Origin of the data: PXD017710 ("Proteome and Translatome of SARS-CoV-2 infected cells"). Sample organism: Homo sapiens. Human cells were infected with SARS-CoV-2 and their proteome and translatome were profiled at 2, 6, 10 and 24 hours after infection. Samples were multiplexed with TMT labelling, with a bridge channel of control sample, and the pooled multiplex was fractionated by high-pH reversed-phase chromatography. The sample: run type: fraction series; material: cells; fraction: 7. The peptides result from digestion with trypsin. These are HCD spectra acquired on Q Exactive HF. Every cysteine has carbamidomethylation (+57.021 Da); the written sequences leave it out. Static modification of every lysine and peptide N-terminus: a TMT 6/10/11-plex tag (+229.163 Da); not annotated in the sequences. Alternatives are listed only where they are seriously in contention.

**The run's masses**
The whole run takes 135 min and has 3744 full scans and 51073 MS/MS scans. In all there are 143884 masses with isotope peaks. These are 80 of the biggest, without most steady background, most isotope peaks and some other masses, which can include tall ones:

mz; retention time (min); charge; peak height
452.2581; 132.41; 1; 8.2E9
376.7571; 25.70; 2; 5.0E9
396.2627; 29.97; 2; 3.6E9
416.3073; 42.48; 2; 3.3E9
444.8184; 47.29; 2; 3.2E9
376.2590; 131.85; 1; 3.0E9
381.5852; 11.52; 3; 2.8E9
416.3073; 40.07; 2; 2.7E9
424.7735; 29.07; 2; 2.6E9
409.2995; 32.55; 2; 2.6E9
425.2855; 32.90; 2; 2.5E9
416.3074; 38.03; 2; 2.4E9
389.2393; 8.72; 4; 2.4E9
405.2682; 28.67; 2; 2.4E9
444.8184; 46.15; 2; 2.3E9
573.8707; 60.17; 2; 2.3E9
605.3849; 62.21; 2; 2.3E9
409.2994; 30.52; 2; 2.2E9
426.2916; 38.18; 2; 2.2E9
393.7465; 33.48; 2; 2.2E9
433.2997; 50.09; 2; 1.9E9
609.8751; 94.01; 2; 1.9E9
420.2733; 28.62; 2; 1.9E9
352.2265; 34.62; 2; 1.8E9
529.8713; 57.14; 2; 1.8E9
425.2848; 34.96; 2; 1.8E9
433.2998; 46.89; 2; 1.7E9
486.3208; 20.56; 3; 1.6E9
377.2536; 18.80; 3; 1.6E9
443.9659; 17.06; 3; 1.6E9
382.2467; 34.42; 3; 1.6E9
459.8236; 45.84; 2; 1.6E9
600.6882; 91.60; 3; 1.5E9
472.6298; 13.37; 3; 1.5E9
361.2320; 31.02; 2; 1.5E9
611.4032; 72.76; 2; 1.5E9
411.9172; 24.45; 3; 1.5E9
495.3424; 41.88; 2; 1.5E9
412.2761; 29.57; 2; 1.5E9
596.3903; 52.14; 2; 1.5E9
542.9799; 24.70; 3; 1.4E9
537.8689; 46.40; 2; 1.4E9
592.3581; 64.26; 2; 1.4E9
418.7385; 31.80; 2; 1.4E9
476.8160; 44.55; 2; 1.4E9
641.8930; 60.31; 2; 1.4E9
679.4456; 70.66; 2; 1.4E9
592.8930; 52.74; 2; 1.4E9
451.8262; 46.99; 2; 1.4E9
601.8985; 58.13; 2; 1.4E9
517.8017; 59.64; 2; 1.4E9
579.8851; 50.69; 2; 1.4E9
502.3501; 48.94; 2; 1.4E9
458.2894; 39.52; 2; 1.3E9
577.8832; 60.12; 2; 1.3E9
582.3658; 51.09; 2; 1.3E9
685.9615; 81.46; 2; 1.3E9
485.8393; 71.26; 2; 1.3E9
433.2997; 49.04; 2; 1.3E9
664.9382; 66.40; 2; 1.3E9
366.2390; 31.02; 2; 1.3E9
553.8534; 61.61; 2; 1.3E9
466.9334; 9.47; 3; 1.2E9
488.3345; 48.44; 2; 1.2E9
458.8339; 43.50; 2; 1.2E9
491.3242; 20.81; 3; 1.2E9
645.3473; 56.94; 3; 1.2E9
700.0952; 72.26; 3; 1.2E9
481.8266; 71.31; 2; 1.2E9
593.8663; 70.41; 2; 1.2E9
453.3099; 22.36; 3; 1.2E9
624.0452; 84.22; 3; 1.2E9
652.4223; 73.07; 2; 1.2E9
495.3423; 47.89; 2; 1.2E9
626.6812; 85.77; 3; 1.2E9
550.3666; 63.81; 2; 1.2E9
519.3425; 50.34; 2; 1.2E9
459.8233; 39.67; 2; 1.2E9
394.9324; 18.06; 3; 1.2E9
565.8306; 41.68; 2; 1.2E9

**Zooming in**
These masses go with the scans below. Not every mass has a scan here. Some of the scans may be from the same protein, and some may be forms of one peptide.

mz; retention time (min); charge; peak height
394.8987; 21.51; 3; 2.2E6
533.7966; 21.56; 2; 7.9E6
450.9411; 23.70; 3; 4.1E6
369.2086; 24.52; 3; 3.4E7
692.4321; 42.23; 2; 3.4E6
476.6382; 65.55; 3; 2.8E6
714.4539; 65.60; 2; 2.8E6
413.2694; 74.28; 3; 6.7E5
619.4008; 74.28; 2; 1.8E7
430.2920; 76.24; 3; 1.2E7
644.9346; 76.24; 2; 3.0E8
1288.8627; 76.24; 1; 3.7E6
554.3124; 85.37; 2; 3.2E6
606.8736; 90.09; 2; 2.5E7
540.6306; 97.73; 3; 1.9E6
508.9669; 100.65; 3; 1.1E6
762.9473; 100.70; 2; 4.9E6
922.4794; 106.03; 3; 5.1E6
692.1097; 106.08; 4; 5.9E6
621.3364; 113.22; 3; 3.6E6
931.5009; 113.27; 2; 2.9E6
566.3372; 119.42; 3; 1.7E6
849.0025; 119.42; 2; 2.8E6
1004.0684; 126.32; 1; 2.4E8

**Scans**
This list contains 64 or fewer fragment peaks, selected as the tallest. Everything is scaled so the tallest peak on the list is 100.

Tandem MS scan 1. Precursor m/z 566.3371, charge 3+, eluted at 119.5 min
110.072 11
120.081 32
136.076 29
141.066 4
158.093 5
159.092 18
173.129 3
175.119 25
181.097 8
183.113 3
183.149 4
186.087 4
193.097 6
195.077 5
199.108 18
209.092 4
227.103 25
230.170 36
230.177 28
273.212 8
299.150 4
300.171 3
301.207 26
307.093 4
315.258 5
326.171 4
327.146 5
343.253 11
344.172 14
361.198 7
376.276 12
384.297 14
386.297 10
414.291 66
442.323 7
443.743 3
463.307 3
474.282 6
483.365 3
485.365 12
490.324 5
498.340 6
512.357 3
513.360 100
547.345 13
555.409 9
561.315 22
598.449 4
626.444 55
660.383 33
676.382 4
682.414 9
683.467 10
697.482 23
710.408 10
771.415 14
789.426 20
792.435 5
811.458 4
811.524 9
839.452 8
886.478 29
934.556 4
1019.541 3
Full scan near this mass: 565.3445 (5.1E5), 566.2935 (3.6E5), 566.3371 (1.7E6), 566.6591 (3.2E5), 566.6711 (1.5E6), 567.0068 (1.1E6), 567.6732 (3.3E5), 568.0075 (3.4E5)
Matches:
1) ALVLANPEVSLWR (confidence 99%)
From: Midasin (MDN1, Q9NU22)
Peak labels:
158.093 → y1-17
159.092 → Imm-W
175.119 → y1
186.087 → internal-AN
199.108 → internal-PE-28
209.092 → internal-PE-18
227.103 → internal-PE
230.170 → intact tag
273.212 → a1
300.171 → internal-LW
301.207 → b1
326.171 → internal-PEV
344.172 → y2-17
361.198 → y2
386.297 → a2
414.291 → b2
443.743 → y7(2+)
474.282 → y3
485.365 → a3
513.360 → b3
561.315 → y4
598.449 → a4
626.444 → b4
660.383 → y5
697.482 → b5
771.415 → y6-18
789.426 → y6
811.524 → b6
886.478 → y7

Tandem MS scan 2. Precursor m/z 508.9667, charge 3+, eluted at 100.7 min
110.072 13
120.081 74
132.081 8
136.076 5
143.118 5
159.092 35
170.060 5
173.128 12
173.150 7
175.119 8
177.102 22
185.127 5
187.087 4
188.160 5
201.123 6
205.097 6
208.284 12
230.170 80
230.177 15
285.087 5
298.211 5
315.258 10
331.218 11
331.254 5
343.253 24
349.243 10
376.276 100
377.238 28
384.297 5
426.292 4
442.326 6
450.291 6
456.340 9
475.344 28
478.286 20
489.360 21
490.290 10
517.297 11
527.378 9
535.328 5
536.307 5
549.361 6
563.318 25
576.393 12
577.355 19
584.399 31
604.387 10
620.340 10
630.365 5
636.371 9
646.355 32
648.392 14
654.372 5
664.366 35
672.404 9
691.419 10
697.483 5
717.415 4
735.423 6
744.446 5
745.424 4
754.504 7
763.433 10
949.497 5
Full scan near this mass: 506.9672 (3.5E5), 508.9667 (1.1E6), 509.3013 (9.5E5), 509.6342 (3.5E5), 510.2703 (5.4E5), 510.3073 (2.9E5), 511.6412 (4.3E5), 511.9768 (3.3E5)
Matches:
1) FWTVADTVK (confidence 99%)
From: Midasin (MDN1, Q9NU22)
Peak labels:
120.081 → Imm-F
159.092 → Imm-W
173.128 → internal-TV-28
201.123 → internal-TV
230.170 → intact tag
349.243 → a1
376.276 → y1
377.238 → b1
475.344 → y2
535.328 → a2
563.318 → b2
576.393 → y3
636.371 → a3
646.355 → b3-18
664.366 → b3
691.419 → y4
744.446 → y5-18
745.424 → b4-18
763.433 → b4
949.497 → b6

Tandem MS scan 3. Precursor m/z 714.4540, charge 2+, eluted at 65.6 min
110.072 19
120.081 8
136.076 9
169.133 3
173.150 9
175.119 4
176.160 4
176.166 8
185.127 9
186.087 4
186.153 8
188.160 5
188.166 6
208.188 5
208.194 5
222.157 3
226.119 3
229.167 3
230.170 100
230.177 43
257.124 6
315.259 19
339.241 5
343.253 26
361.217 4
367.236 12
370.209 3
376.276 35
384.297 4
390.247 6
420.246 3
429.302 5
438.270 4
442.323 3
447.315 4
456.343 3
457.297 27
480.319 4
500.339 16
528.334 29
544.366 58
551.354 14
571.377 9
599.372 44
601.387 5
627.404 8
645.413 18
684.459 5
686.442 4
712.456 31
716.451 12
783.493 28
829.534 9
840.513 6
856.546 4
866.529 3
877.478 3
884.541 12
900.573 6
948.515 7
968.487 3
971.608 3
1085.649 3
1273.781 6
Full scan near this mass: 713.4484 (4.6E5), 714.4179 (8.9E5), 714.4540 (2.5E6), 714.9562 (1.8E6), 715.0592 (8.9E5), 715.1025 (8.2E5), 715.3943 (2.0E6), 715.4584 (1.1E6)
Matches:
1) LNAALATPAK (confidence 99%)
From: Midasin (MDN1, Q9NU22)
Peak labels:
185.127 → internal-AL
186.087 → internal-NA
230.170 → intact tag
257.124 → internal-NAA
315.259 → a1
343.253 → b1
370.209 → internal-NAAL
376.276 → y1
429.302 → a2
447.315 → y2
457.297 → b2
500.339 → a3
528.334 → b3
544.366 → y3
571.377 → a4
599.372 → b4
627.404 → y4-18
645.413 → y4
684.459 → a5
712.456 → b5
716.451 → y5
783.493 → b6
829.534 → y6
856.546 → a7
866.529 → b7-18
884.541 → b7
900.573 → y7
971.608 → y8
1085.649 → y9

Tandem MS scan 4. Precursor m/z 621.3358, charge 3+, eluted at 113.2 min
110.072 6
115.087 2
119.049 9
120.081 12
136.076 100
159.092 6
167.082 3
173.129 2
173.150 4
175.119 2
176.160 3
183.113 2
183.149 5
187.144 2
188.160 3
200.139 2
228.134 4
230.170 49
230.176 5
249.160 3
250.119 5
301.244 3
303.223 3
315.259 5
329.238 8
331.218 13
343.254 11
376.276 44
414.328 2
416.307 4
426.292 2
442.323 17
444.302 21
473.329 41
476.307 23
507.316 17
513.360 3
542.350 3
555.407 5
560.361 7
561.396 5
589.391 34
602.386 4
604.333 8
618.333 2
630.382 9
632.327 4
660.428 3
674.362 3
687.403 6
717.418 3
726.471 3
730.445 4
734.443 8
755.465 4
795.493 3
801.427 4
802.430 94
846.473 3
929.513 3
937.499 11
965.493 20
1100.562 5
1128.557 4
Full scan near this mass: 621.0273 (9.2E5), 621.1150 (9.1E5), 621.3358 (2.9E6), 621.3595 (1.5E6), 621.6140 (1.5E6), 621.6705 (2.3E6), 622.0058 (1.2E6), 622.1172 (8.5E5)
Matches:
1) TLWGDYYINMK (confidence 99%)
From: Elongation factor-like GTPase 1 (EFL1, Q7Z2Z2)
Peak labels:
136.076 → Imm-Y
159.092 → Imm-W
200.139 → internal-IN-28
228.134 → internal-IN
230.170 → intact tag
303.223 → a1
331.218 → b1
376.276 → y1
416.307 → a2
426.292 → b2-18
444.302 → b2
507.316 → y2
602.386 → a3
604.333 → y3-17
630.382 → b3
687.403 → b4
717.418 → y4-17
734.443 → y4
802.430 → b5
937.499 → a6
965.493 → b6
1100.562 → a7
1128.557 → b7

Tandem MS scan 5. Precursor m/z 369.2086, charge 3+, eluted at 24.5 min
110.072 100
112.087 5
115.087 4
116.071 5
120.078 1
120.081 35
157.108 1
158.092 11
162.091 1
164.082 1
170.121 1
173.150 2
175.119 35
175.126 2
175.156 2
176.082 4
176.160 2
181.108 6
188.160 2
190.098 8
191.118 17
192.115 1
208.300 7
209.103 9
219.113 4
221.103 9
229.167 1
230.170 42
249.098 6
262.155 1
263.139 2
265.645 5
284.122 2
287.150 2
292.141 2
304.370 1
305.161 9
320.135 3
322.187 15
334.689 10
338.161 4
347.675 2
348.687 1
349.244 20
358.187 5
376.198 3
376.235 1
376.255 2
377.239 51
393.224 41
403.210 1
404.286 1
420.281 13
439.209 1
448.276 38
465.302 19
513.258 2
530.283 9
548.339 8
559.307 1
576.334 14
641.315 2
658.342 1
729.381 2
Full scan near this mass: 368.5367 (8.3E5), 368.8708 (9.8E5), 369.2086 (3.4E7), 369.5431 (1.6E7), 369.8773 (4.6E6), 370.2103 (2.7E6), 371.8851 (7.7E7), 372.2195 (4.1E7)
Matches:
1) FAQHAFR (confidence 99%)
From: Hippocalcin-like protein 4 (HPCAL4, Q9UM19) (or a close relative)
Peak labels:
110.072 → Imm-H
112.087 → Imm-R-17
120.081 → Imm-F
157.108 → y1-18
158.092 → y1-17
175.119 → y1
181.108 → internal-HA-28
191.118 → internal-AF-28
209.103 → internal-HA
219.113 → internal-AF
230.170 → intact tag
265.645 → y4(2+)
305.161 → y2-17
322.187 → y2
348.687 → b4-17(2+)
349.244 → a1
376.198 → y3-17
377.239 → b1
393.224 → y3
420.281 → a2
448.276 → b2
513.258 → y4-17
530.283 → y4
548.339 → a3
559.307 → b3-17
576.334 → b3
641.315 → y5-17
658.342 → y5
729.381 → y6

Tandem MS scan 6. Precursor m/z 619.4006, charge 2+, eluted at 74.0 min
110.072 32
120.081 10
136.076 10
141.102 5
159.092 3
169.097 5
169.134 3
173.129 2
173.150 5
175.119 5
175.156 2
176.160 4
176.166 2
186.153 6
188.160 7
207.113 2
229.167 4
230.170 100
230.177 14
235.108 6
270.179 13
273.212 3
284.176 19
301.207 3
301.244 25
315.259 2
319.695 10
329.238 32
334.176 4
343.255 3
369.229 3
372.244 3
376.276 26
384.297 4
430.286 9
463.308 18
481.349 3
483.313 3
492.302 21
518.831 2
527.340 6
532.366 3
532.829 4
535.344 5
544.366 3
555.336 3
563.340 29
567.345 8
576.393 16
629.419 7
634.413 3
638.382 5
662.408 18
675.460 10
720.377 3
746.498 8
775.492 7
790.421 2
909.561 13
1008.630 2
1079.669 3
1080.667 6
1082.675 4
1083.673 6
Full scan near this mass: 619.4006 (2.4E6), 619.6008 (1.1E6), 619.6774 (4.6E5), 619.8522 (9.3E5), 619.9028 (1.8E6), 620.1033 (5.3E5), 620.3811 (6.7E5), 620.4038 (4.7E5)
Matches:
1) VYAVLSK (confidence 99%)
From: Elongation factor-like GTPase 1 (EFL1, Q7Z2Z2)
Peak labels:
136.076 → Imm-Y
230.170 → intact tag
301.244 → a1
329.238 → b1
334.176 → internal-YAV
376.276 → y1
463.308 → y2
492.302 → b2
535.344 → a3
563.340 → b3
576.393 → y3
634.413 → a4
662.408 → b4
675.460 → y4
746.498 → y5
775.492 → b5
909.561 → y6

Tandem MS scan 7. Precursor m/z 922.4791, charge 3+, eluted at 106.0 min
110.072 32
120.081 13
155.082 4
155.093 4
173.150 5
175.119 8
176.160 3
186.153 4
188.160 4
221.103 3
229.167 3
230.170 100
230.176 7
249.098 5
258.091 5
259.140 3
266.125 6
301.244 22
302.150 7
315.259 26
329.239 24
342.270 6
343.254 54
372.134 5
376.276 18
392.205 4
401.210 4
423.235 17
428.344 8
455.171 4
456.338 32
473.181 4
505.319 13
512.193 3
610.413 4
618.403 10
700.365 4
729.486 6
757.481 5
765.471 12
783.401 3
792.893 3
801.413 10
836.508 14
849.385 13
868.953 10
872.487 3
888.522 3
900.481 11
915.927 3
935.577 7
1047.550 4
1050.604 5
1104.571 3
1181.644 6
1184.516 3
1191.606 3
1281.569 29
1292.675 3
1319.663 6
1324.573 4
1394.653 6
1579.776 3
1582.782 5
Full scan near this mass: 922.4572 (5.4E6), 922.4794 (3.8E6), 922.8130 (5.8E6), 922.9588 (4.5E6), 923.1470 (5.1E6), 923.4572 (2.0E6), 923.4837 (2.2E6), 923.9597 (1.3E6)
Matches:
1) VPCNTVFGSQHQMDVAFLEK (confidence 99%)
From: Pyridoxal-dependent decarboxylase domain-containing protein 1 (PDXDC1, Q6P996)
Peak labels:
110.072 → Imm-H
120.081 → Imm-F
230.170 → intact tag
301.244 → a1
329.239 → b1
372.134 → internal-PCN
376.276 → y1
473.181 → internal-PCNT
505.319 → y2
512.193 → internal-HQMD
618.403 → y3
700.365 → b4
765.471 → y4
783.401 → b5-18
792.893 → b12(2+)
801.413 → b5
836.508 → y5
872.487 → a6
900.481 → b6
915.927 → b14(2+)
935.577 → y6
1047.550 → b7
1050.604 → y7
1104.571 → b8
1181.644 → y8
1191.606 → b9
1292.675 → y9-17
1319.663 → b10

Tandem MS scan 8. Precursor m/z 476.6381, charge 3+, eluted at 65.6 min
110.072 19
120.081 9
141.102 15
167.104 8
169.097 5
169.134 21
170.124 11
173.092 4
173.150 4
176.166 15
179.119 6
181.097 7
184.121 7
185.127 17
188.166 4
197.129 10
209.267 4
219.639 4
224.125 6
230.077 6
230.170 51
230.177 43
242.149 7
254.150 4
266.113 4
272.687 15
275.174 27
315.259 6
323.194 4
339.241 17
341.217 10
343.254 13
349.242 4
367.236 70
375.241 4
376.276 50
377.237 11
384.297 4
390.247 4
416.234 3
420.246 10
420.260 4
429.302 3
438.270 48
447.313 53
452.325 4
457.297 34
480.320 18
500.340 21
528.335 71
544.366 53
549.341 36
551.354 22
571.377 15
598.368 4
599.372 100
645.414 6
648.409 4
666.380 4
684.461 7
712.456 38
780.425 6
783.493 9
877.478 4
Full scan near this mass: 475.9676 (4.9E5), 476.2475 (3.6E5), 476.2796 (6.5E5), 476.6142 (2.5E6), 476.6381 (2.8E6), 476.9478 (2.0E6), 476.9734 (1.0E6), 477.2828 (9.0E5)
The same neutral mass as scan 3, at another charge and at about the same time. Recurring here: scan 3's b3, b4, b5, b6, y1, y2, y3 and y4.
Matches:
1) LNAALATPAK (confidence 99%)
From: Midasin (MDN1, Q9NU22)
Peak labels:
141.102 → internal-PA-28
169.097 → internal-PA
173.092 → internal-AT
185.127 → internal-AL
230.170 → intact tag
272.687 → y3(2+)
315.259 → a1
343.254 → b1
376.276 → y1
429.302 → a2
447.313 → y2
457.297 → b2
500.340 → a3
528.335 → b3
544.366 → y3
571.377 → a4
599.372 → b4
645.414 → y4
684.461 → a5
712.456 → b5
783.493 → b6

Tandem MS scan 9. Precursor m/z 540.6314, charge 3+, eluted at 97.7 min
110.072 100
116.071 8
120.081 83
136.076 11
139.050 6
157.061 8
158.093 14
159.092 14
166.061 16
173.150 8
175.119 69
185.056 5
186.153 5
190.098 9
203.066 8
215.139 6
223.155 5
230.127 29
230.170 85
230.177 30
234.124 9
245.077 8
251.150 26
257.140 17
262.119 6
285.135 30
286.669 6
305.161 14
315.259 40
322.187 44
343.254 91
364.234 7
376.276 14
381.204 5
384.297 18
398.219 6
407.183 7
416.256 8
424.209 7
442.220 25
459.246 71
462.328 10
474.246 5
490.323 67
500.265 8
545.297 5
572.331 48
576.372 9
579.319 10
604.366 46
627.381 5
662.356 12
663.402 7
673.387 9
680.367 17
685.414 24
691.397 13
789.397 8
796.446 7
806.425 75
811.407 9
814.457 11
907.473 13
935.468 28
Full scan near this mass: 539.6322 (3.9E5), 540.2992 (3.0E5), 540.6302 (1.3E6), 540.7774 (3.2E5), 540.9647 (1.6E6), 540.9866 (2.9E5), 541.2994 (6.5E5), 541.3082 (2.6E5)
Matches:
1) IFNSDELIHFR (confidence 99%)
From: Midasin (MDN1, Q9NU22)
Peak labels:
110.072 → Imm-H
120.081 → Imm-F
158.093 → y1-17
175.119 → y1
185.056 → internal-SD-18
203.066 → internal-SD
223.155 → internal-IH-28
230.127 → y3(2+)
230.170 → intact tag
234.124 → internal-FN-28
245.077 → internal-DE
251.150 → internal-IH
257.140 → internal-HF-28
262.119 → internal-FN
285.135 → internal-HF
286.669 → y4(2+)
305.161 → y2-17
315.259 → a1
322.187 → y2
343.254 → b1
364.234 → internal-LIH
398.219 → internal-IHF
442.220 → y3-17
459.246 → y3
462.328 → a2
490.323 → b2
572.331 → y4
576.372 → a3
604.366 → b3
663.402 → a4
673.387 → b4-18
685.414 → y5
691.397 → b4
789.397 → b5-17
796.446 → y6-18
806.425 → b5
814.457 → y6
907.473 → a6
935.468 → b6

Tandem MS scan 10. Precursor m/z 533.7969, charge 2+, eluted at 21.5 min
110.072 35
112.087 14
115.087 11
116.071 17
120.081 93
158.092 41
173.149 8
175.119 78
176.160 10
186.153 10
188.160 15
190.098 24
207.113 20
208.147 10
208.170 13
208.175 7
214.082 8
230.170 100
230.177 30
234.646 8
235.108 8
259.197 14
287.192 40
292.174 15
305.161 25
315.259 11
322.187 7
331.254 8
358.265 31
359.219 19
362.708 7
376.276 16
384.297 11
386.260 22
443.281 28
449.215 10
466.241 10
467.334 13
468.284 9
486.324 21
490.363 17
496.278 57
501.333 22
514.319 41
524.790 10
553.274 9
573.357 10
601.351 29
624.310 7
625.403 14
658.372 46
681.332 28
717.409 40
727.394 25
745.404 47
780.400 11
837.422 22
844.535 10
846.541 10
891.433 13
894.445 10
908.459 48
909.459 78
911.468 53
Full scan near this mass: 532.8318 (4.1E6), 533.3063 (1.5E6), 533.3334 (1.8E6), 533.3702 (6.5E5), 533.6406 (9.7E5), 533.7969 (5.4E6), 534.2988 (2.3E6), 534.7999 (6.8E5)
Matches:
1) GVGASGSFR (confidence 99%)
From: Histone H1.0 (H1-0, P07305)
Peak labels:
112.087 → Imm-R-17
120.081 → Imm-F
158.092 → y1-17
175.119 → y1
207.113 → internal-SF-28
230.170 → intact tag
235.108 → internal-SF
259.197 → a1
287.192 → b1
305.161 → y2-17
322.187 → y2
358.265 → a2
386.260 → b2
443.281 → b3
449.215 → y4-17
466.241 → y4
486.324 → a4
514.319 → b4
524.790 → parent-18(2+)
553.274 → y5
573.357 → a5
601.351 → b5
624.310 → y6
658.372 → b6
681.332 → y7
717.409 → a7
727.394 → b7-18
745.404 → b7
780.400 → y8

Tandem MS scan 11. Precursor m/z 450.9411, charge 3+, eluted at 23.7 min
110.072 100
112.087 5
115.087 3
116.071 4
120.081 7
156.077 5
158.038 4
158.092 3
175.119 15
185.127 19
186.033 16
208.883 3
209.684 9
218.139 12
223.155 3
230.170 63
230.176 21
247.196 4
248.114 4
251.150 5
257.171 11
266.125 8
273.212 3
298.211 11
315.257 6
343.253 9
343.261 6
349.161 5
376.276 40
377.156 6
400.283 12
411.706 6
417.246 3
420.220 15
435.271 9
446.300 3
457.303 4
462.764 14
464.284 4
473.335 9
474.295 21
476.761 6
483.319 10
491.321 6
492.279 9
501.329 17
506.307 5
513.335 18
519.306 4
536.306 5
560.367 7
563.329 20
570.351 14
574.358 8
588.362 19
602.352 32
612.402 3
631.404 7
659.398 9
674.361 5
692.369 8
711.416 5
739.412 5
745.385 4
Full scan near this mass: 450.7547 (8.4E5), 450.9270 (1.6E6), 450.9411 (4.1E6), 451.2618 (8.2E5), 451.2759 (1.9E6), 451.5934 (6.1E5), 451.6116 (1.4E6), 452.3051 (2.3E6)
Matches:
1) LMQHVHK (confidence 98%)
From: Midasin (MDN1, Q9NU22)
Peak labels:
110.072 → Imm-H
230.170 → intact tag
257.171 → y2(2+)
315.257 → a1
343.253 → b1
376.276 → y1
446.300 → a2
474.295 → b2
513.335 → y2
574.358 → a3
602.352 → b3
612.402 → y3
711.416 → a4
739.412 → b4

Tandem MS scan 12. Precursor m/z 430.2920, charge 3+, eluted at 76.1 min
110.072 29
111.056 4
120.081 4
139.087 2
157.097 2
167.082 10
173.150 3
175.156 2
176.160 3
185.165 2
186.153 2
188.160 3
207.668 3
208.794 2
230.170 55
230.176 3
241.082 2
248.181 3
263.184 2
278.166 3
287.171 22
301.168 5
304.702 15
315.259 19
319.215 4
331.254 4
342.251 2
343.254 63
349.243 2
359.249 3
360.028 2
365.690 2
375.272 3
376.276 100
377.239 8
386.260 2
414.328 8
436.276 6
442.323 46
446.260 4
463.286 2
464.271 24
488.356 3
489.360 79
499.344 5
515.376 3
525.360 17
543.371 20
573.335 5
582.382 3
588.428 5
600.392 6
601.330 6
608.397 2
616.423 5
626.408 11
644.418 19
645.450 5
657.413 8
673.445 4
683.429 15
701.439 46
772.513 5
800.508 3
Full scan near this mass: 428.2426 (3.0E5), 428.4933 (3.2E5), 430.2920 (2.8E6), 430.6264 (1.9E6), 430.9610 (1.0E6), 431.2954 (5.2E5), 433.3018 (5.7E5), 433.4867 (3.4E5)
Matches:
1) LVTTGVLK (confidence 99%)
From: Histone H1.0 (H1-0, P07305)
Peak labels:
157.097 → internal-GV
230.170 → intact tag
315.259 → a1
343.254 → b1
359.249 → y1-17
376.276 → y1
414.328 → a2
442.323 → b2
489.360 → y2
515.376 → a3
525.360 → b3-18
543.371 → b3
588.428 → y3
616.423 → a4
626.408 → b4-18
644.418 → b4
645.450 → y4
673.445 → a5
683.429 → b5-18
701.439 → b5
772.513 → a6
800.508 → b6

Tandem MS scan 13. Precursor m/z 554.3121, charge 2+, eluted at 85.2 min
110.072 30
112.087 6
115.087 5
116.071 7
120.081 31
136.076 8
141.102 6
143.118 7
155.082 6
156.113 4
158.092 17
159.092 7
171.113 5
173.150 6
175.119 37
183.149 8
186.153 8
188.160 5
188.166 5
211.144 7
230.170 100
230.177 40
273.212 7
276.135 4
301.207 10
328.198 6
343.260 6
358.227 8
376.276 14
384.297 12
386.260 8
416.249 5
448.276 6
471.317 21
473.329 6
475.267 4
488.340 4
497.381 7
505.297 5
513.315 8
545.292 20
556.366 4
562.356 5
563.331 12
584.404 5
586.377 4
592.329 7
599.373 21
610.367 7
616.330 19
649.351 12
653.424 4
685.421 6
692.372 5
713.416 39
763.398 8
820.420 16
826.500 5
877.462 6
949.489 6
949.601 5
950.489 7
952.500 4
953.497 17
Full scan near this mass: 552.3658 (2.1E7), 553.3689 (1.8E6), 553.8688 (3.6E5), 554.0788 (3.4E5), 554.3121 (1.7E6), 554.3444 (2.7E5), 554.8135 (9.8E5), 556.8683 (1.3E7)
Matches:
1) WEAFGLR (confidence 99%)
From: Midasin (MDN1, Q9NU22)
Peak labels:
112.087 → Imm-R-17
120.081 → Imm-F
158.092 → y1-17
159.092 → Imm-W
175.119 → y1
230.170 → intact tag
276.135 → internal-AFG
328.198 → y3-17
416.249 → b1
475.267 → y4-17
545.292 → b2
563.331 → y5
616.330 → b3
692.372 → y6
763.398 → b4
820.420 → b5

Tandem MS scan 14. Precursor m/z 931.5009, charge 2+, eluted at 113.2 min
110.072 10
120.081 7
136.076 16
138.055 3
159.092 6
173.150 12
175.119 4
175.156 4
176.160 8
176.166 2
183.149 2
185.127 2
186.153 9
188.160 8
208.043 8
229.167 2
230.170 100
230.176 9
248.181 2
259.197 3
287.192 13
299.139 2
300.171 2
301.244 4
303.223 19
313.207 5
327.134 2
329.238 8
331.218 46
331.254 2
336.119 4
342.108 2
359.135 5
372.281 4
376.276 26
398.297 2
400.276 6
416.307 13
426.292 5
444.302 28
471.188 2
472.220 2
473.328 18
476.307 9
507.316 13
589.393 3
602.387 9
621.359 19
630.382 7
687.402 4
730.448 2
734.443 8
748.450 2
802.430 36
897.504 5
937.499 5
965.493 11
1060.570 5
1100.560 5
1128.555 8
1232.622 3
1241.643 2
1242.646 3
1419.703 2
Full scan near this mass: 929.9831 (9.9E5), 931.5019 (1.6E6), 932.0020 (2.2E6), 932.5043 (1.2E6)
Same neutral mass as scan 4, in a different charge state and at about the same time. Shared peaks include that scan's b3, b4, b5, b6, b7, y1, y2 and y4.
Matches:
1) TLWGDYYINMK (confidence 99%)
From: Elongation factor-like GTPase 1 (EFL1, Q7Z2Z2)
Peak labels:
136.076 → Imm-Y
159.092 → Imm-W
230.170 → intact tag
299.139 → internal-YY-28
300.171 → internal-LW
303.223 → a1
327.134 → internal-YY
331.218 → b1
336.119 → internal-GDY
359.135 → internal-WGD
376.276 → y1
416.307 → a2
426.292 → b2-18
444.302 → b2
472.220 → internal-LWGD
507.316 → y2
602.387 → a3
621.359 → y3
630.382 → b3
687.402 → b4
734.443 → y4
802.430 → b5
897.504 → y5
937.499 → a6
965.493 → b6
1060.570 → y6
1100.560 → a7
1128.555 → b7
1232.622 → y8
1241.643 → b8
1242.646 → b8 13C

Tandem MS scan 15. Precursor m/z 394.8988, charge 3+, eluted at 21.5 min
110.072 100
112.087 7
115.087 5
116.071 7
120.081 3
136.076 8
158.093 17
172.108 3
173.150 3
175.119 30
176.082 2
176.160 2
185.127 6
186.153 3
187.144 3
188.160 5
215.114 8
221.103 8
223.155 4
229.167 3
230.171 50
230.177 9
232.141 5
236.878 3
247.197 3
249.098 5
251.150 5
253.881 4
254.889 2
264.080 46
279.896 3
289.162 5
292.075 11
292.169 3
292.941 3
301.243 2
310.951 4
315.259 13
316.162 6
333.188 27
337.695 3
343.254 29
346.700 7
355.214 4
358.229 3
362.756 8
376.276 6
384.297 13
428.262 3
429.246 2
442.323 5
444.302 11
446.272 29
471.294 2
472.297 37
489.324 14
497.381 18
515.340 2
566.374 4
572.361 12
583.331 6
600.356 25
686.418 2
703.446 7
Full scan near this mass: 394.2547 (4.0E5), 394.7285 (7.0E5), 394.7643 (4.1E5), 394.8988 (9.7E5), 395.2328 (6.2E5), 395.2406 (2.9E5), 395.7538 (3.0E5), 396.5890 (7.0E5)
Matches:
1) LEQHLTGR (confidence 99%)
From: Elongation factor-like GTPase 1 (EFL1, Q7Z2Z2)
Peak labels:
110.072 → Imm-H
112.087 → Imm-R-17
158.093 → y1-17
175.119 → y1
215.114 → y2-17
223.155 → internal-HL-28
230.171 → intact tag
232.141 → y2
251.150 → internal-HL
292.169 → y5(2+)
315.259 → a1
316.162 → y3-17
333.188 → y3
343.254 → b1
428.262 → y4-18
429.246 → y4-17
444.302 → a2
446.272 → y4
472.297 → b2
572.361 → a3
583.331 → y5
600.356 → b3

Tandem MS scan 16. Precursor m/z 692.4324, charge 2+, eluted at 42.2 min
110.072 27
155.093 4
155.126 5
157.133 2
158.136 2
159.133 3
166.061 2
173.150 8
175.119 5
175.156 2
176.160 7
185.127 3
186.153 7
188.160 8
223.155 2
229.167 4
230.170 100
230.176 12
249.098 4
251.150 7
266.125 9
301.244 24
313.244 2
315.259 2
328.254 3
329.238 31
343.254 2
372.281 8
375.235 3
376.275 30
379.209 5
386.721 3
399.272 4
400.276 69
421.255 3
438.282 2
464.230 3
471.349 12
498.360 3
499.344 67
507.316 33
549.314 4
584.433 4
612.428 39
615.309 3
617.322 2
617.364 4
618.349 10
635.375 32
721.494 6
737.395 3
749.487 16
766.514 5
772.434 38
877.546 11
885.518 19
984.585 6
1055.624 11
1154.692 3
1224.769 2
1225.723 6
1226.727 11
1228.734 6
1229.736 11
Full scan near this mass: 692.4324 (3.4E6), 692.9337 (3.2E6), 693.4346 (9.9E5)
Matches:
1) VAVIHQMK (confidence 99%)
From: Elongation factor-like GTPase 1 (EFL1, Q7Z2Z2)
Peak labels:
110.072 → Imm-H
223.155 → internal-IH-28
230.170 → intact tag
251.150 → internal-IH
266.125 → internal-HQ
301.244 → a1
329.238 → b1
372.281 → a2
376.275 → y1
379.209 → internal-IHQ
386.721 → y4(2+)
400.276 → b2
421.255 → internal-AVIH
471.349 → a3
499.344 → b3
507.316 → y2
584.433 → a4
612.428 → b4
617.364 → y3-18
618.349 → y3-17
635.375 → y3
721.494 → a5
749.487 → b5
772.434 → y4
877.546 → b6
885.518 → y5
984.585 → y6
1055.624 → y7

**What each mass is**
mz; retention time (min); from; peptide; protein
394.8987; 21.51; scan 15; LEQHLTGR; EFL1
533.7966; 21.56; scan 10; GVGASGSFR; H1-0
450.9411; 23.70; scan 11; LMQHVHK; MDN1
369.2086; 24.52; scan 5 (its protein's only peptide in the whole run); FAQHAFR; HPCAL4 (or a close relative) (rests on one peptide)
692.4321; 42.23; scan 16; VAVIHQMK; EFL1
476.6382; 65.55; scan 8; LNAALATPAK; MDN1
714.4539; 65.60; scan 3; LNAALATPAK; MDN1
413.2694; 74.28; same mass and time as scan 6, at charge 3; VYAVLSK; EFL1
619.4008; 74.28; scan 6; VYAVLSK; EFL1
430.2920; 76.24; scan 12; LVTTGVLK; H1-0
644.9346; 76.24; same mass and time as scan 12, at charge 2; LVTTGVLK; H1-0
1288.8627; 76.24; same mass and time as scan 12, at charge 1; LVTTGVLK; H1-0
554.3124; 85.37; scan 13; WEAFGLR; MDN1
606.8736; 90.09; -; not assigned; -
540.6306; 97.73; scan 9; IFNSDELIHFR; MDN1
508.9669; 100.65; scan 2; FWTVADTVK; MDN1
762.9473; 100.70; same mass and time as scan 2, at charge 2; FWTVADTVK; MDN1
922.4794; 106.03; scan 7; VPCNTVFGSQHQMDVAFLEK; PDXDC1
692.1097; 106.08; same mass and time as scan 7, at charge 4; VPCNTVFGSQHQMDVAFLEK; PDXDC1
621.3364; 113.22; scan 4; TLWGDYYINMK; EFL1
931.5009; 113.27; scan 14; TLWGDYYINMK; EFL1
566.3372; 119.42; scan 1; ALVLANPEVSLWR; MDN1
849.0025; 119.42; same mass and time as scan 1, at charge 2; ALVLANPEVSLWR; MDN1
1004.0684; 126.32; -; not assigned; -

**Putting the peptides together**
- Scans 1, 2, 3, 8, 9, 11 and 13: 6 peptides of Midasin (MDN1, Q9NU22). These scans cover residues 209-219, 234-246, 767-773, 793-799, 2727-2735 and 4206-4215 of its 5596 residues.
- Scans 4, 6, 14, 15 and 16: 4 peptides of Elongation factor-like GTPase 1 (EFL1, Q7Z2Z2). These scans cover residues 266-276, 715-722, 807-814 and 999-1005 of its 1120 residues.
- Scans 10 and 12: 2 peptides of Histone H1.0 (H1-0, P07305). These scans cover residues 75-82 and 86-94 of its 194 residues.